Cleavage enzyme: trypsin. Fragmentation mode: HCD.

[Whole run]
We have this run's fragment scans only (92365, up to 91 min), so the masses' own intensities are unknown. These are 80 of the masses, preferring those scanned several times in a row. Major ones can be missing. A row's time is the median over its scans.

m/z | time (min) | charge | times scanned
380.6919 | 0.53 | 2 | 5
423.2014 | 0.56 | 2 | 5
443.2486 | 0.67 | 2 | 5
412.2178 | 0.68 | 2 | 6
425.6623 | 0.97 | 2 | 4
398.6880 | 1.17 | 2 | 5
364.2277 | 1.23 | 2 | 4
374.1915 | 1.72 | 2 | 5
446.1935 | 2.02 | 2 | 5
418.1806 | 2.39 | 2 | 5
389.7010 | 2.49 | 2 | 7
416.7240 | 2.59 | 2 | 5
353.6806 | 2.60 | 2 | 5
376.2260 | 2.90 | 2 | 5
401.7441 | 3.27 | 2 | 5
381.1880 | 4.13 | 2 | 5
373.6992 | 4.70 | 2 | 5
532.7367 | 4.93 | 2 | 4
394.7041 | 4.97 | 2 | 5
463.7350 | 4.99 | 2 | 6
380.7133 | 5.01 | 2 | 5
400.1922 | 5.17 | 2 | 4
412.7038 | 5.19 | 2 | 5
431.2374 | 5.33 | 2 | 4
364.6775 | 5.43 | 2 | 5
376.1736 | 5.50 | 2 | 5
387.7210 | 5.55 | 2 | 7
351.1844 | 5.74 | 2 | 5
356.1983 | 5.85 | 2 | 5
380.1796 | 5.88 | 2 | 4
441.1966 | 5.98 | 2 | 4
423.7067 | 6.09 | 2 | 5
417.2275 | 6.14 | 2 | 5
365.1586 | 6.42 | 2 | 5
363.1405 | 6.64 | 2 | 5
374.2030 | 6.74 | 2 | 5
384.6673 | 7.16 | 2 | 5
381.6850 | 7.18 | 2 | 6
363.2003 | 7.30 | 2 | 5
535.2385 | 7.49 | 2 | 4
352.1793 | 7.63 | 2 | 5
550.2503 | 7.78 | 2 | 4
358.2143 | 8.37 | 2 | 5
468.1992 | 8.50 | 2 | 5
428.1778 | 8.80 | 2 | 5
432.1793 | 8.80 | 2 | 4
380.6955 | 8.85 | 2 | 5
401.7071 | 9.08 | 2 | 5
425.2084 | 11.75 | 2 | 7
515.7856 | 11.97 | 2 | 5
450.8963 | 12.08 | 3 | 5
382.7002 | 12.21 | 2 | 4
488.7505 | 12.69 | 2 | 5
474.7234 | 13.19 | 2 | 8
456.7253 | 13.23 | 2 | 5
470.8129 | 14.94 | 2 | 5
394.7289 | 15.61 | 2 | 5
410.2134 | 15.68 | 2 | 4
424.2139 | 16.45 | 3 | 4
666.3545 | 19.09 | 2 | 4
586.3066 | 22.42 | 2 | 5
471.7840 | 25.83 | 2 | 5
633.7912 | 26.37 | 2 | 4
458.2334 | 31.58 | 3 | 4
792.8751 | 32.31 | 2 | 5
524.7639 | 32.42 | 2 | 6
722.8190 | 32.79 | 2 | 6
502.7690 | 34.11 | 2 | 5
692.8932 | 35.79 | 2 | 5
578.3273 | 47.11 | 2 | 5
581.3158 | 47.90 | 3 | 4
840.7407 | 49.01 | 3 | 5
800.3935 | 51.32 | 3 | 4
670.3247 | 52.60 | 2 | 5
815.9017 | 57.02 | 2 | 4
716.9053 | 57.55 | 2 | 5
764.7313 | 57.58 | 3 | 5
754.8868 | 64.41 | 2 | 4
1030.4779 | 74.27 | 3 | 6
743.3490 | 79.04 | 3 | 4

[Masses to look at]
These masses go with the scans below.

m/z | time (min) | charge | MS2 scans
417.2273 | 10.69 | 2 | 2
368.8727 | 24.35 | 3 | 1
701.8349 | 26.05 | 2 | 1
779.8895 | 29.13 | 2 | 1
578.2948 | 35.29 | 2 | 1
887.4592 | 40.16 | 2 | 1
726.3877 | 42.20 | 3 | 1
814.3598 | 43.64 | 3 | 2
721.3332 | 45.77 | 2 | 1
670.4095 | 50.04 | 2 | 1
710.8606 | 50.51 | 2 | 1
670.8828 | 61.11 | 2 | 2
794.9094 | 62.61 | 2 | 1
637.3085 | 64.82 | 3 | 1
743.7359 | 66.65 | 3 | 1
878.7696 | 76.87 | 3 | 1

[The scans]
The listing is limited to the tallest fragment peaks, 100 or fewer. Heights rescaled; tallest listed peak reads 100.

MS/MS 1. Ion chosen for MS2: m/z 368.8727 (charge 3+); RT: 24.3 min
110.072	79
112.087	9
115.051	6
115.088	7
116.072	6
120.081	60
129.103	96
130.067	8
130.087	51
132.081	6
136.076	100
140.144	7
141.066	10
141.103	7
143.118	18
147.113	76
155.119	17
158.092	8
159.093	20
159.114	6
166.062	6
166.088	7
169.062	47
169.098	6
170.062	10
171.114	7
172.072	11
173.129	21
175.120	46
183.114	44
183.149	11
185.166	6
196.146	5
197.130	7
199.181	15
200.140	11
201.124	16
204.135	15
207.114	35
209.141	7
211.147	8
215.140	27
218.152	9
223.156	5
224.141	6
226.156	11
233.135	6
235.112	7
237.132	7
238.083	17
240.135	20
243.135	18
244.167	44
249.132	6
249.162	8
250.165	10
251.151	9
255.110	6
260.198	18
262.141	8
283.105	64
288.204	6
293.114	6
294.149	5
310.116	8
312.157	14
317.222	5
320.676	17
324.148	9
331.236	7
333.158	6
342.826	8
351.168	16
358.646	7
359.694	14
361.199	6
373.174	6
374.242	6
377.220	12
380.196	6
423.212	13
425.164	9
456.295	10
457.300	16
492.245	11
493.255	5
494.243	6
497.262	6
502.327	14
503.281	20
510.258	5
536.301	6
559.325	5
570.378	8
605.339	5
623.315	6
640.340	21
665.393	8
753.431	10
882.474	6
Proposed sequence: unidentified

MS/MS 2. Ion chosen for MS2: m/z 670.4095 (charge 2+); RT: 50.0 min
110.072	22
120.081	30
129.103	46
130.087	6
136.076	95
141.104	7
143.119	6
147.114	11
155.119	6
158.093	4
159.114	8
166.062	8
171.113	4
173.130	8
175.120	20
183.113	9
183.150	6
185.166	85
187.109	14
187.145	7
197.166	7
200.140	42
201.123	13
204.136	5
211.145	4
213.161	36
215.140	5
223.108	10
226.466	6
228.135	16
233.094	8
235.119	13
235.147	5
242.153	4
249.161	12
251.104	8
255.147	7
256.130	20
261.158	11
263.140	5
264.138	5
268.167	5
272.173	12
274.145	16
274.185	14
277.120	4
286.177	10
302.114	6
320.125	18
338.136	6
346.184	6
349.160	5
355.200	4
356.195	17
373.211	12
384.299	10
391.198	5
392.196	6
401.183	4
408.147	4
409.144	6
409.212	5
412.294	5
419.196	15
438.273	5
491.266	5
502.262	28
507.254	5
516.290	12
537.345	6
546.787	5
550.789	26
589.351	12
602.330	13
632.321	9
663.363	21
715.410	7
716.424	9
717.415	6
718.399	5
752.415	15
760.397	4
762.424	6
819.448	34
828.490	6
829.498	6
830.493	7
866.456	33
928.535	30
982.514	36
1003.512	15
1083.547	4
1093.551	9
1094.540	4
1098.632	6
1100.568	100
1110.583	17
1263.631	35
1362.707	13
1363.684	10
Proposed sequence: KLGLPILNVMNK
ID confidence: 0.90
Fragment matches: y1-H2O+ 129.103; y1-NH3+ 130.087; y1+ 147.114; y2+ 261.158; a4+ 384.299; y3+ 392.196; b4+ 412.294; y4+ 491.266; y6+ 718.399; y8+ 928.535; y10+ 1098.632
Likely co-fragmented peptide: VLYSSVVYPHNYGFIPR (3+, m/z 671.02): y1+ 175.120; b2+ 213.161; y2+ 272.173; y5+ 589.351; y6+ 752.415; y7+ 866.456; y8+ 1003.512; y9+ 1100.568; y10+ 1263.631; y11+ 1362.707

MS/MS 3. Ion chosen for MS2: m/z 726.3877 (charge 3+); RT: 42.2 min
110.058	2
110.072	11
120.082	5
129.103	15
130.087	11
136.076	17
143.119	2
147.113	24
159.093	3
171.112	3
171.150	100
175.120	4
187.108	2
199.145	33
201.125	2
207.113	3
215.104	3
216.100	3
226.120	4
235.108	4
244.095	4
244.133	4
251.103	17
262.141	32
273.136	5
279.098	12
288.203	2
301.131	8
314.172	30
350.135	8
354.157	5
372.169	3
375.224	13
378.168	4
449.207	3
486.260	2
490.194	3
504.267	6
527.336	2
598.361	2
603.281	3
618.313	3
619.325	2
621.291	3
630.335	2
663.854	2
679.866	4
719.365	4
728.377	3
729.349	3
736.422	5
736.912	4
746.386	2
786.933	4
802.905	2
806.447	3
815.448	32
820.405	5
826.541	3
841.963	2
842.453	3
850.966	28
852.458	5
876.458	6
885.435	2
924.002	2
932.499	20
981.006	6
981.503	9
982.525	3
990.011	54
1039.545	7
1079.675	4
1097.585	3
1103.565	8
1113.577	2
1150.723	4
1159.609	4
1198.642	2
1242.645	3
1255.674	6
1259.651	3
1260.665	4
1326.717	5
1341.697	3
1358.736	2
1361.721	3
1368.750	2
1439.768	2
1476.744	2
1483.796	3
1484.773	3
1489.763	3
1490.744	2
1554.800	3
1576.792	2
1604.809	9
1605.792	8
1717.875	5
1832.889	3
Proposed sequence: VVDYAGTLVRPSVTTNEIDK
ID confidence: 0.99
Fragment matches: y1-H2O+ 129.103; y1-NH3+ 130.087; Imm-Y 136.076; y1+ 147.113; a2+ 171.150; internal SV 187.108; b2+ 199.145; internal VT 201.125; internal YA-CO 207.113; internal VD 215.104; internal TN 216.100; internal YA 235.108; internal NE 244.095; y2-H2O+ 244.133; internal DY-CO 251.103; y2+ 262.141; internal DY 279.098; b3+ 314.172; internal DYA 350.135; y3+ 375.224; internal VDY 378.168; internal VDYA 449.207; y4-H2O+ 486.260; y4+ 504.267; y5+ 618.313; y11++ 630.335; y12++ 679.866; y6+ 719.365; y13++ 736.422; y14++ 786.933; y15-H2O++ 806.447; y15++ 815.448; y7+ 820.405; y16-H2O++ 841.963; y16-NH3++ 842.453; y16++ 850.966; y17++ 932.499; y18-H2O++ 981.006; y18-NH3++ 981.503; y18++ 990.011; y19++ 1039.545; y10+ 1103.565; y11-NH3+ 1242.645; y11+ 1259.651; y11+ iso1 1260.665; y12-NH3+ 1341.697; y12+ 1358.736

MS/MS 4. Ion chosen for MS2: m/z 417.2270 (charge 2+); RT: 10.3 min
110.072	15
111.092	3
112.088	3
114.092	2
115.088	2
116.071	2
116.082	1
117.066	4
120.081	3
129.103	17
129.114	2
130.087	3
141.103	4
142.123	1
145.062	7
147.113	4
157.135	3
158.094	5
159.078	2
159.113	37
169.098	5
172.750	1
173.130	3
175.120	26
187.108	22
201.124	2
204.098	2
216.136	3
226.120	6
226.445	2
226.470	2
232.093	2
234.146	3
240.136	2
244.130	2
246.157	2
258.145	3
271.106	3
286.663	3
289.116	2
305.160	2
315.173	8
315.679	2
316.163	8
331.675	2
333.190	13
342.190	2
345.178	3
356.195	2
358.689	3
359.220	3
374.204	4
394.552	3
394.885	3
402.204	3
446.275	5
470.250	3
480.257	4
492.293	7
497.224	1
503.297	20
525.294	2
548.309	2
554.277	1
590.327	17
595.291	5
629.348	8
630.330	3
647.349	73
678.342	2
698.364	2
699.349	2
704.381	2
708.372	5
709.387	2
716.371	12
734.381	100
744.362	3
Proposed sequence: VSGSGISAR
ID confidence: 0.99
Fragment matches: Imm-R-NH3 112.088; internal SG-CO 117.066; Imm-R 129.114; internal SG 145.062; y1-NH3+ 158.094; internal SA 159.078; a2+ 159.113; b2-H2O+ 169.098; internal IS-CO 173.130; y1+ 175.120; b2+ 187.108; internal IS 201.124; a3+ 216.136; b3-H2O+ 226.120; internal SGS 232.093; internal SGI-H2O 240.136; b3+ 244.130; y2+ 246.157; internal SGI 258.145; y6-H2O++ 286.663; internal SGSG 289.116; y3-NH3+ 316.163; y3+ 333.190; internal SGIS 345.178; y8-H2O++ 358.689; y4+ 446.275; y5+ 503.297; y6+ 590.327; y7-NH3+ 630.330; y7+ 647.349; y8-H2O+ 716.371; y8+ 734.381

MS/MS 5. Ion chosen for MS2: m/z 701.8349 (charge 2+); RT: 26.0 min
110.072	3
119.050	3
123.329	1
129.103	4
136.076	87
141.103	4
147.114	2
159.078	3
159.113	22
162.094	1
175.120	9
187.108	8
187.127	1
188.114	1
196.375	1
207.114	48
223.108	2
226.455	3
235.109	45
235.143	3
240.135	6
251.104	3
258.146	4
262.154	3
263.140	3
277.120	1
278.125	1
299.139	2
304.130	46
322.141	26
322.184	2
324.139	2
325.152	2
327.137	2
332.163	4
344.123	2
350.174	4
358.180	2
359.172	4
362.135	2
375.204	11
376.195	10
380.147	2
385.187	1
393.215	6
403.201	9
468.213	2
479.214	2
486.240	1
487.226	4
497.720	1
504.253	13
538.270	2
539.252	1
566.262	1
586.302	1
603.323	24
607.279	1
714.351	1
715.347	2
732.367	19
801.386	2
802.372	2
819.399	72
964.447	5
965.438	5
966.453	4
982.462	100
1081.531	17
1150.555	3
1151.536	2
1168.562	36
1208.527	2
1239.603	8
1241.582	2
Proposed sequence: YASVYSEVQNSR
ID confidence: 0.99
Fragment matches: Imm-Y 136.076; internal AS 159.078; internal SV-CO 159.113; y1+ 175.120; internal SV 187.108; internal SV iso1 188.114; a2+ 207.114; internal YS-CO 223.108; b2+ 235.109; internal VY-CO 235.143; internal ASV-H2O 240.135; internal YS 251.104; internal ASV 258.146; y2+ 262.154; internal VY 263.140; b3-H2O+ 304.130; b3+ 322.141; internal SVY-H2O 332.163; internal SVY 350.174; y3-NH3+ 359.172; internal YSE-H2O 362.135; y3+ 376.195; internal YSE 380.147; b4-H2O+ 403.201; internal VYSE 479.214; y4-H2O+ 486.240; y4-NH3+ 487.226; y4+ 504.253; b5-H2O+ 566.262; y5-NH3+ 586.302; y5+ 603.323; y6-H2O+ 714.351; y6-NH3+ 715.347; y6+ 732.367; y7-H2O+ 801.386; y7-NH3+ 802.372; y7+ 819.399; y8-H2O+ 964.447; y8-NH3+ 965.438; y8+ 982.462; y9+ 1081.531; y10-H2O+ 1150.555; y10-NH3+ 1151.536; y10+ 1168.562; y11+ 1239.603

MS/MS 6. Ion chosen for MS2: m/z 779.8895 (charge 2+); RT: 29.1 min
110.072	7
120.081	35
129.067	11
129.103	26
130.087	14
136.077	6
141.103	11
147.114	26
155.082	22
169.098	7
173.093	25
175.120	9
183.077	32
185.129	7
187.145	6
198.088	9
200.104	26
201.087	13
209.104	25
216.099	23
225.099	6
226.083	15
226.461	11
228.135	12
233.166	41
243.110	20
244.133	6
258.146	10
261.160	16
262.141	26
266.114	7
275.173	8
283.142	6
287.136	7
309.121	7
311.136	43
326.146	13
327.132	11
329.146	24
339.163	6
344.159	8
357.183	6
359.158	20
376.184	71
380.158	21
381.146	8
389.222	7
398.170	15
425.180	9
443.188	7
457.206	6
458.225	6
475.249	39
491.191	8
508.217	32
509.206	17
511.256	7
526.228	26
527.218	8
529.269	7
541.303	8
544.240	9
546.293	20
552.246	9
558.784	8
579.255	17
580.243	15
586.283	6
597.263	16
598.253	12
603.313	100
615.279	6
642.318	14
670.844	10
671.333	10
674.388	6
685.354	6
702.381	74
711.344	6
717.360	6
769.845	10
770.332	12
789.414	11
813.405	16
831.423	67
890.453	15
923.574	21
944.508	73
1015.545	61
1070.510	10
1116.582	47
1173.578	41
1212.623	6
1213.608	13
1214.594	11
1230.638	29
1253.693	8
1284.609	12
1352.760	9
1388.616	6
Proposed sequence: EAQNTALEVGAVNDK
ID confidence: 0.99
Fragment matches: internal GA 129.067; y1-H2O+ 129.103; y1-NH3+ 130.087; y1+ 147.114; a2+ 173.093; b2-H2O+ 183.077; internal AL 185.129; internal NT-H2O 198.088; internal AQ 200.104; b2+ 201.087; internal NT 216.099; internal VGA 228.135; internal QN 243.110; y2-H2O+ 244.133; y2+ 262.141; internal NTA 287.136; b3-H2O+ 311.136; internal QNT-H2O 326.146; b3+ 329.146; internal QNT 344.159; y3-NH3+ 359.158; y3+ 376.184; b4-H2O+ 425.180; b4+ 443.188; y4-NH3+ 458.225; y4+ 475.249; b5-H2O+ 526.228; y5-NH3+ 529.269; b5+ 544.240; y5+ 546.293; y6-NH3+ 586.283; b6-H2O+ 597.263; b6-NH3+ 598.253; y6+ 603.313; b6+ 615.279; y13-H2O++ 670.844; y13-NH3++ 671.333; y7-NH3+ 685.354; y7+ 702.381; y8-H2O+ 813.405; y8+ 831.423; y9+ 944.508; y10+ 1015.545; y11+ 1116.582; y12-H2O+ 1212.623; y12-NH3+ 1213.608; y12+ 1230.638

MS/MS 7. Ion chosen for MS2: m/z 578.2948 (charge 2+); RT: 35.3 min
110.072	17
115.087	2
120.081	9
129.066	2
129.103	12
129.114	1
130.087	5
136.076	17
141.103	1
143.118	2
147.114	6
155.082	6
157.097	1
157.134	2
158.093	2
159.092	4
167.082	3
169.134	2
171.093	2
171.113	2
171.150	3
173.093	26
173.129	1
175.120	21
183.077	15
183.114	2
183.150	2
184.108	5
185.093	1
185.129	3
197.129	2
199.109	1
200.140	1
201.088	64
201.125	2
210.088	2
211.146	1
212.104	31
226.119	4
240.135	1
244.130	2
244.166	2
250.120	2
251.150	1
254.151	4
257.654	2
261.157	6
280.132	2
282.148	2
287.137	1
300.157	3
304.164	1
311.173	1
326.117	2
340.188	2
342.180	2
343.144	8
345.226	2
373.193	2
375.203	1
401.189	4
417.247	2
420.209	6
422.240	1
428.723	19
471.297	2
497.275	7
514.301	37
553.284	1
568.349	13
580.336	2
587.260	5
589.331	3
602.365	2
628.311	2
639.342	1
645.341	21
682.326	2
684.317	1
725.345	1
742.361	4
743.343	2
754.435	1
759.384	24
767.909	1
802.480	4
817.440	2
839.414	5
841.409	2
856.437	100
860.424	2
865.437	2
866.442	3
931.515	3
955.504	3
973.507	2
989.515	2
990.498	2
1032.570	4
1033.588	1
Proposed sequence: EAVPNMPLER
ID confidence: 0.99
Fragment matches: Imm-R 129.114; internal AV-CO 143.118; y1-NH3+ 158.093; internal VP-CO 169.134; internal AV 171.113; a2+ 173.093; y1+ 175.120; b2-H2O+ 183.077; internal PL-CO 183.150; internal PN-CO 184.108; internal VP 197.129; b2+ 201.088; internal PL 211.146; internal PN 212.104; b3-H2O+ 282.148; y2-NH3+ 287.137; b3+ 300.157; y2+ 304.164; internal VPN 311.173; internal PLE 340.188; internal PNM 343.144; y3+ 417.247; y7-NH3++ 420.209; y7++ 428.723; y4-NH3+ 497.275; y4+ 514.301; internal PNMPL 553.284; y5-NH3+ 628.311; y5+ 645.341; internal PNMPLE 682.326; y6-NH3+ 742.361; y6+ 759.384; y7-NH3+ 839.414; y7+ 856.437; y8+ 955.504

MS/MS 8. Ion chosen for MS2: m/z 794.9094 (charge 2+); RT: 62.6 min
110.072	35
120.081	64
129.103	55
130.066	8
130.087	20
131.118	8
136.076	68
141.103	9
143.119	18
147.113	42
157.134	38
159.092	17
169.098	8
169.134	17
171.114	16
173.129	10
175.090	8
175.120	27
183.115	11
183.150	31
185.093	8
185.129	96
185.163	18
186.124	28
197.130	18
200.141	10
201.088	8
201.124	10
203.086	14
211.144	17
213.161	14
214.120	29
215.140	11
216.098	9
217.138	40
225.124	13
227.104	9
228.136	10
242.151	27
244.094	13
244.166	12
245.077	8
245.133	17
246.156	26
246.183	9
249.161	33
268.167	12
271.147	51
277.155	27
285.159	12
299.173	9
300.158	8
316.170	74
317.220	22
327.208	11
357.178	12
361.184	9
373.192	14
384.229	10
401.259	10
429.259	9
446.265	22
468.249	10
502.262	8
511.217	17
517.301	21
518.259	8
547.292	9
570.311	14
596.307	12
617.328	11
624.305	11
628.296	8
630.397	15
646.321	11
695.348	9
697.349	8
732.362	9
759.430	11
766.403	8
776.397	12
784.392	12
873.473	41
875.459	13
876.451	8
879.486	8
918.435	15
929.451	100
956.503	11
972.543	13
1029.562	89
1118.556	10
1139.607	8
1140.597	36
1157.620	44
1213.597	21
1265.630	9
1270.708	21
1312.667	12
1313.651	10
Proposed sequence: IYVGNIPWGIDDAR
ID confidence: 0.99
Fragment matches: Imm-Y 136.076; Imm-W 159.092; y1+ 175.120; y2+ 246.156; a2+ 249.161; b2+ 277.155; y3+ 361.184; b5+ 547.292; y6+ 646.321; y8+ 929.451; y11+ 1213.597; y12+ 1312.667
Likely co-fragmented peptide: LAMLQGVNELAEAVK (2+, m/z 793.44): y1+ 147.113; b2+ 185.129; y2+ 246.183; b3+ 316.170; y3+ 317.220; y4+ 446.265; y5+ 517.301; y7+ 759.430; y8+ 873.473; y9+ 972.543; y10+ 1029.562; y11+ 1157.620; y12+ 1270.708

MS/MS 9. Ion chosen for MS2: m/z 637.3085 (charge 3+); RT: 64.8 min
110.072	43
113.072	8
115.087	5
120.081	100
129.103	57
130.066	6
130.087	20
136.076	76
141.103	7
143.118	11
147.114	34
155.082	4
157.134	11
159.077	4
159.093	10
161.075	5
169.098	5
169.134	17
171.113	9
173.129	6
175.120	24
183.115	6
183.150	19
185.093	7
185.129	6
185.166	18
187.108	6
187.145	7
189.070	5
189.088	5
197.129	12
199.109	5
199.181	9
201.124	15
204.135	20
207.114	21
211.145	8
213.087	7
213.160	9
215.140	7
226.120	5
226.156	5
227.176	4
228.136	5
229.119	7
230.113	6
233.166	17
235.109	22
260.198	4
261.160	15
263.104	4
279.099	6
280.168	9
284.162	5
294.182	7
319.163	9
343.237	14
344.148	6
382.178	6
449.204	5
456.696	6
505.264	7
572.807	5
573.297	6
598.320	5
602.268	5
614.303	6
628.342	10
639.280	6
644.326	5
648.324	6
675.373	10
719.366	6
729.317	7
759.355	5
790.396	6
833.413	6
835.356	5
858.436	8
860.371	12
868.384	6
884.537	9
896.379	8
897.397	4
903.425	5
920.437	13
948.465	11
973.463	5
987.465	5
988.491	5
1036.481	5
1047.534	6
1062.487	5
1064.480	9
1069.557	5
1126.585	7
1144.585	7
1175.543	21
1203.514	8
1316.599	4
Proposed sequence: AYFLVLDDIMDNSHTR
ID confidence: 0.95
Fragment matches: Imm-H 110.072; Imm-F 120.081; Imm-Y 136.076; y1+ 175.120; y3++ 207.114; b2+ 235.109; internal LDD 344.148; b3+ 382.178; y10++ 602.268; y5+ 614.303; y7+ 860.371; y8+ 973.463; y10+ 1203.514; y11+ 1316.599

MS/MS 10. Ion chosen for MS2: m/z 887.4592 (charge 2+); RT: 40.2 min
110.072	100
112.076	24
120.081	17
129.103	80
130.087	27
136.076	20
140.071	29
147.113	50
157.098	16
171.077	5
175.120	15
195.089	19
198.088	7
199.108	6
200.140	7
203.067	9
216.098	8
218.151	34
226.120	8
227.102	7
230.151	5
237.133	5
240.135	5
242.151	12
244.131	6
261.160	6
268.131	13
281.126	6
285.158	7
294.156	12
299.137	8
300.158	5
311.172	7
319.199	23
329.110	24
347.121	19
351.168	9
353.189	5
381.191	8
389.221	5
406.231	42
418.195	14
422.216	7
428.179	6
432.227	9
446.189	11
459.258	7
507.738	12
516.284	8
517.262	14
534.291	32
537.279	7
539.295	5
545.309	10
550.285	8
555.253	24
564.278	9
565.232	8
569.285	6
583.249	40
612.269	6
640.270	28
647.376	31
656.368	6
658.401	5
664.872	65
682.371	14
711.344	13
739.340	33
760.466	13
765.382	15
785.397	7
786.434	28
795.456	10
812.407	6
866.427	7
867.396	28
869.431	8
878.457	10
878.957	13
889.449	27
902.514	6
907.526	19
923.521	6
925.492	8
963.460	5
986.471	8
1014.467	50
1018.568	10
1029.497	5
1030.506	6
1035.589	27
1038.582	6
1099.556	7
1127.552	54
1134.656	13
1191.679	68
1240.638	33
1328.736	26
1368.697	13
Proposed sequence: SDSGVHGVQFIIQSTAK
ID confidence: 0.99
Fragment matches: Imm-H 110.072; Imm-F 120.081; y1-H2O+ 129.103; y1-NH3+ 130.087; y1+ 147.113; internal GV 157.098; internal HG 195.089; internal QS-H2O 198.088; y2-H2O+ 200.140; b2+ 203.067; internal QS 216.098; y2+ 218.151; internal SGV-H2O 226.120; internal VH 237.133; internal IQ 242.151; internal SGV 244.131; internal FI 261.160; internal GVQ 285.158; internal GVH 294.156; y3+ 319.199; b4-H2O+ 329.110; b4+ 347.121; internal SGVH 381.191; internal QFI 389.221; y4+ 406.231; a5+ 418.195; internal HGVQ 422.216; b5-H2O+ 428.179; internal GVQF 432.227; b5+ 446.189; b10++ 507.738; y5-H2O+ 516.284; y5-NH3+ 517.262; y5+ 534.291; a6+ 555.253; b11++ 564.278; b6+ 583.249; b7+ 640.270; y6+ 647.376; y12++ 664.872; a8+ 711.344; b8+ 739.340; y7+ 760.466; y15++ 786.434; b9+ 867.396; p-H2O++ 878.457; p-NH3++ 878.957; y8+ 907.526; a10+ 986.471; b10+ 1014.467; y9-NH3+ 1018.568; y9+ 1035.589; a11+ 1099.556; b11+ 1127.552; y10+ 1134.656; y11+ 1191.679; b12+ 1240.638; y12+ 1328.736; b13+ 1368.697

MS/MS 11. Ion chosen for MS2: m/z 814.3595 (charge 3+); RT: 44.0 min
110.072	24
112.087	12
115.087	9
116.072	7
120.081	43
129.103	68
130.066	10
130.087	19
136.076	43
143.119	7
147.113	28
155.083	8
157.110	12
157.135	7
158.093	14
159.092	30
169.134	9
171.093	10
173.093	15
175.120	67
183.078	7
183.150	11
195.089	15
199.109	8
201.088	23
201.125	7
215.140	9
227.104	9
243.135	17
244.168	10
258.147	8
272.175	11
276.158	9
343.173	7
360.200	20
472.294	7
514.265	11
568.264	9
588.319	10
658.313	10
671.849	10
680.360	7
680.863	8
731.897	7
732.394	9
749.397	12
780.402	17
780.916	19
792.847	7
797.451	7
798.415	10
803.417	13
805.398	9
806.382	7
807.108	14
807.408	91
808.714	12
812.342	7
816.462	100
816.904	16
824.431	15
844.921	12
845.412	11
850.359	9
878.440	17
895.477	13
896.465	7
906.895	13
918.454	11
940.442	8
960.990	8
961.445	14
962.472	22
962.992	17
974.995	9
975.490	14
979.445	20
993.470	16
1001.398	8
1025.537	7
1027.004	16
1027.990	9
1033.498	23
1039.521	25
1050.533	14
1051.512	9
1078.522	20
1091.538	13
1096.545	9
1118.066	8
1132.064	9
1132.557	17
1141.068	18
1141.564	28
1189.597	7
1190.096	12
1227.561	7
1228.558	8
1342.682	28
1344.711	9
Proposed sequence: EALEWLDDNQSAEKEDYEEK
ID confidence: 0.99
Fragment matches: y1-H2O+ 129.103; y2-NH3++ 130.066; y1-NH3+ 130.087; Imm-Y 136.076; y1+ 147.113; Imm-W 159.092; a2+ 173.093; b2-H2O+ 183.078; b2+ 201.088; y2-H2O+ 258.147; y2+ 276.158; y4+ 568.264; y13++ 792.847; b14-H2O++ 806.382; y6+ 812.342; y14++ 850.359; y15++ 906.895; y7+ 940.442; y10+ 1227.561; y10+ iso1 1228.558
Likely co-fragmented peptide: RVEEGSFSSVPLRDEFLENAR (3+, m/z 813.08): y1+ 175.120; y3+ 360.200; b4+ 514.265; y6+ 749.397; y7+ 878.440; y8+ 993.470; b10+ 1078.522

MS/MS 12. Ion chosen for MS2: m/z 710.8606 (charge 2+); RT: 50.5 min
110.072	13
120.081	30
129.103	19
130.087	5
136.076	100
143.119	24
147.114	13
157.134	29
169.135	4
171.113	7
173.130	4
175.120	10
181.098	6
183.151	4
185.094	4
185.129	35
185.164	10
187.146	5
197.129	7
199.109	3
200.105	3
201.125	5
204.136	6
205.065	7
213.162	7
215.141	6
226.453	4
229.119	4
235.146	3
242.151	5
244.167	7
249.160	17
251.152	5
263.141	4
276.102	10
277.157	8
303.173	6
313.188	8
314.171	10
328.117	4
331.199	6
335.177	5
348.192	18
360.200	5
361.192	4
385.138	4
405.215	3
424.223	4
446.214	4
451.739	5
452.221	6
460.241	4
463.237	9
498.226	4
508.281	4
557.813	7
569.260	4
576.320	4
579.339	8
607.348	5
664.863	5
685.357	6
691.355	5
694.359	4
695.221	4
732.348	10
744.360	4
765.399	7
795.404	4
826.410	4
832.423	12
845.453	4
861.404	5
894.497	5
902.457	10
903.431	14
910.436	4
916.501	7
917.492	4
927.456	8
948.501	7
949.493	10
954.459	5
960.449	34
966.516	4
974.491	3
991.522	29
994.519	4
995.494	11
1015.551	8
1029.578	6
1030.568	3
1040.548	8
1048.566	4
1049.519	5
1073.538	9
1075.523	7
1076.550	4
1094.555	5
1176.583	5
Proposed sequence: AIYLGPDDIQMGK
ID confidence: 0.99
Fragment matches: y1-H2O+ 129.103; y1-NH3+ 130.087; Imm-Y 136.076; y1+ 147.114; a2+ 157.134; b2+ 185.129; y2+ 204.136; internal PDD 328.117; y3+ 335.177; b3+ 348.192; internal GPDD 385.138; y4-NH3+ 446.214; y8++ 452.221; y4+ 463.237; internal PDDIQ 569.260; y5+ 576.320; y6+ 691.355; y8+ 903.431; y9+ 960.449; y10+ 1073.538

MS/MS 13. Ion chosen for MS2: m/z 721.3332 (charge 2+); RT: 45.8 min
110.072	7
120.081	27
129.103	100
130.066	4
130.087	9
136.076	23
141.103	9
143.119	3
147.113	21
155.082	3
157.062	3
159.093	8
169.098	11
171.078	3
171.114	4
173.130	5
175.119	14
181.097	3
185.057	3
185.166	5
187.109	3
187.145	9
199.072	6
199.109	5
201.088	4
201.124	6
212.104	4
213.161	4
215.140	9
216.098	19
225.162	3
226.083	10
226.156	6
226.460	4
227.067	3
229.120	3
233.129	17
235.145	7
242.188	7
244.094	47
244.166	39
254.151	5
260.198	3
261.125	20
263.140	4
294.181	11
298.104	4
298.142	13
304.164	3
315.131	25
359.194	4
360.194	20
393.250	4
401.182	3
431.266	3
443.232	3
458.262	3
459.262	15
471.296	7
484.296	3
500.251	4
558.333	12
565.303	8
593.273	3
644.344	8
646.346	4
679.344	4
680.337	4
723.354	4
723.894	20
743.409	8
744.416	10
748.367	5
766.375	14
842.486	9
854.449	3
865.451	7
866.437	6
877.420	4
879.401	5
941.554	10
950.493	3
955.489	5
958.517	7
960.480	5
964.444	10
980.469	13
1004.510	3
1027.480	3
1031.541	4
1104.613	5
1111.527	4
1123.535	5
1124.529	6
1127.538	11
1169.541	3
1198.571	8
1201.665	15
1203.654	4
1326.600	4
Proposed sequence: NEAFDVSNGDVFK
ID confidence: 0.99
Fragment matches: Imm-F 120.081; y1-H2O+ 129.103; y1-NH3+ 130.087; y1+ 147.113; a2+ 216.098; b2-H2O+ 226.083; b2-NH3+ 227.067; b2+ 244.094; y2+ 294.181; b3-NH3+ 298.104; b3+ 315.131; y3+ 393.250; y5+ 565.303; y6+ 679.344; y7-H2O+ 748.367; y7+ 766.375; y8+ 865.451; y9+ 980.469; y10+ 1127.538; y11+ 1198.571

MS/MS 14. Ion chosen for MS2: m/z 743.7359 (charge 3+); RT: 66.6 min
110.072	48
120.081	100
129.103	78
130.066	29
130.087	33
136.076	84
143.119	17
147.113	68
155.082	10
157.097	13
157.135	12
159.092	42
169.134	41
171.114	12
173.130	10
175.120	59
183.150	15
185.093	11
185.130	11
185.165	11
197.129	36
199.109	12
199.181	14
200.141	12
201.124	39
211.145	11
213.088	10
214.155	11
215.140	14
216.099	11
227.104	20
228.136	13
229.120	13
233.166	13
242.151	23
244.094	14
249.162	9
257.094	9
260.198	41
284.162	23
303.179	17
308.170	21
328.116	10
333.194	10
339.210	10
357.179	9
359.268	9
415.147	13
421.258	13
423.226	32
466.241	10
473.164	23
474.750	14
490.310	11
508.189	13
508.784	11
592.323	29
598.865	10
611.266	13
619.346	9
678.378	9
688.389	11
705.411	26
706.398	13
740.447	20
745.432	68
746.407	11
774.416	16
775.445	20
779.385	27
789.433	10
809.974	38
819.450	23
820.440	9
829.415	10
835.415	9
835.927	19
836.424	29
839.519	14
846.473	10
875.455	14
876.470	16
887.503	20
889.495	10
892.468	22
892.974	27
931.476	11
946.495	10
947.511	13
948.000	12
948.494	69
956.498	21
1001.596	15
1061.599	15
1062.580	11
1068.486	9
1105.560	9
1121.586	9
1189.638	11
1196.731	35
Proposed sequence: PVSPDDPPLDPFLVHTLTIR
ID confidence: 0.85
Fragment matches: Imm-H 110.072; Imm-F 120.081; a2+ 169.134; y1+ 175.120; b2+ 197.129; b3+ 284.162; internal PDD 328.116; internal SPDD 415.147; internal DPPL 423.226; y10++ 598.865; b6+ 611.266; y6+ 740.447; y14++ 809.974; y7+ 839.519; y10+ 1196.731

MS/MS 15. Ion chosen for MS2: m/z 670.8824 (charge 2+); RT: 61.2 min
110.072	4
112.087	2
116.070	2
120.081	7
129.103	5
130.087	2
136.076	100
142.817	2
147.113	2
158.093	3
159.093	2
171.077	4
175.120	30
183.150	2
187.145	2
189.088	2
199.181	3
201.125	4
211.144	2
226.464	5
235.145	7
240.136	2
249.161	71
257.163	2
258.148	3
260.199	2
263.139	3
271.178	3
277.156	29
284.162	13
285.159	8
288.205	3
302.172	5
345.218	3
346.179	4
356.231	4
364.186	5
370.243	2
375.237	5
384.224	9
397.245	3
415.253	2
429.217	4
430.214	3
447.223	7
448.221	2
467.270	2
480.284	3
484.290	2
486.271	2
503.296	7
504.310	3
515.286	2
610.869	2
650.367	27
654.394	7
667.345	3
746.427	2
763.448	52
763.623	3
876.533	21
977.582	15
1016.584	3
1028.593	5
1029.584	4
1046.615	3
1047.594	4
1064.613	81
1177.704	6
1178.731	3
Proposed sequence: YLSTILFQSIR
ID confidence: 0.99
Fragment matches: Imm-R-NH3 112.087; Imm-F 120.081; Imm-Y 136.076; y1-NH3+ 158.093; internal ST-H2O 171.077; y1+ 175.120; internal ST 189.088; internal LS 201.125; a2+ 249.161; y2-NH3+ 271.178; b2+ 277.156; internal LST-H2O 284.162; y2+ 288.205; internal LST 302.172; b3-H2O+ 346.179; b3+ 364.186; y3+ 375.237; b4-H2O+ 447.223; y8-H2O++ 480.284; y4-NH3+ 486.271; y4+ 503.296; y5+ 650.367; y6-NH3+ 746.427; y6+ 763.448; y7+ 876.533; y8+ 977.582; y9-H2O+ 1046.615; y9-NH3+ 1047.594; y9+ 1064.613; y10+ 1177.704

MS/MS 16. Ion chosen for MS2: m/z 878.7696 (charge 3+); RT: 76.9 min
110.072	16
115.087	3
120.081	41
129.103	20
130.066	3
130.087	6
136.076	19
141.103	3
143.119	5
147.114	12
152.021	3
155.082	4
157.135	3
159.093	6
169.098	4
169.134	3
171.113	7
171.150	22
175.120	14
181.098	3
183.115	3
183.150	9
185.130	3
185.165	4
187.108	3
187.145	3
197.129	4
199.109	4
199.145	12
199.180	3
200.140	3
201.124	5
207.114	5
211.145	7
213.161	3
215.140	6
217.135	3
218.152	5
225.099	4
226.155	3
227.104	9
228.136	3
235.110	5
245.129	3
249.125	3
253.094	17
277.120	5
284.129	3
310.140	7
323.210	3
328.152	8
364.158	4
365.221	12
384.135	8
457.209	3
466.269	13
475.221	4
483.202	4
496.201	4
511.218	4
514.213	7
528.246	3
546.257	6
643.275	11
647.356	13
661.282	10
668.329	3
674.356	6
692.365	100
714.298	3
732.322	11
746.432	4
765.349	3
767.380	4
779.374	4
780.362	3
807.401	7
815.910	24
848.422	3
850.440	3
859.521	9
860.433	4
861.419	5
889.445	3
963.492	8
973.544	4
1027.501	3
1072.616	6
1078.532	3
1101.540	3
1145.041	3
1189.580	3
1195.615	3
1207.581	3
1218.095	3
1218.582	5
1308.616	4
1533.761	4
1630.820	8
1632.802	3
Proposed sequence: VVFSFEFFPPKTEDGVENLFER as its M+1 isotope
ID confidence: 0.99
Fragment matches: Imm-F 120.081; a2+ 171.150; y1+ 175.120; b2+ 199.145; internal PPK 323.210; internal FSFE 511.218; internal PPKTED 668.329; y13++ 767.380; y6+ 807.401; y14++ 815.910; y15++ 889.445; y8+ 963.492; y17++ 1027.501; y9+ 1078.532; y20++ 1218.095; y11+ 1308.616; y13+ 1533.761; y14+ 1630.820

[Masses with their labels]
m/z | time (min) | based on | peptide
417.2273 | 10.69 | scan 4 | VSGSGISAR
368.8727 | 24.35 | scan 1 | unassigned
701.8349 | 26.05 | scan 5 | YASVYSEVQNSR
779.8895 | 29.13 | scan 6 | EAQNTALEVGAVNDK
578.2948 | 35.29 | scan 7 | EAVPNMPLER
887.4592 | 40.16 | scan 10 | SDSGVHGVQFIIQSTAK
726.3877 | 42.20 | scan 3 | VVDYAGTLVRPSVTTNEIDK
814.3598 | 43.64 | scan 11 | EALEWLDDNQSAEKEDYEEK
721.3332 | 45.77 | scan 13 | NEAFDVSNGDVFK
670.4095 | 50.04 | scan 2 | KLGLPILNVMNK
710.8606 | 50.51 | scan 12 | AIYLGPDDIQMGK
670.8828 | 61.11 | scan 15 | YLSTILFQSIR
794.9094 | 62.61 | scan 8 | IYVGNIPWGIDDAR
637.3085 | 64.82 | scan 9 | AYFLVLDDIMDNSHTR
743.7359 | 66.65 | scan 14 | PVSPDDPPLDPFLVHTLTIR
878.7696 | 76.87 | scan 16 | VVFSFEFFPPKTEDGVENLFER as its M+1 isotope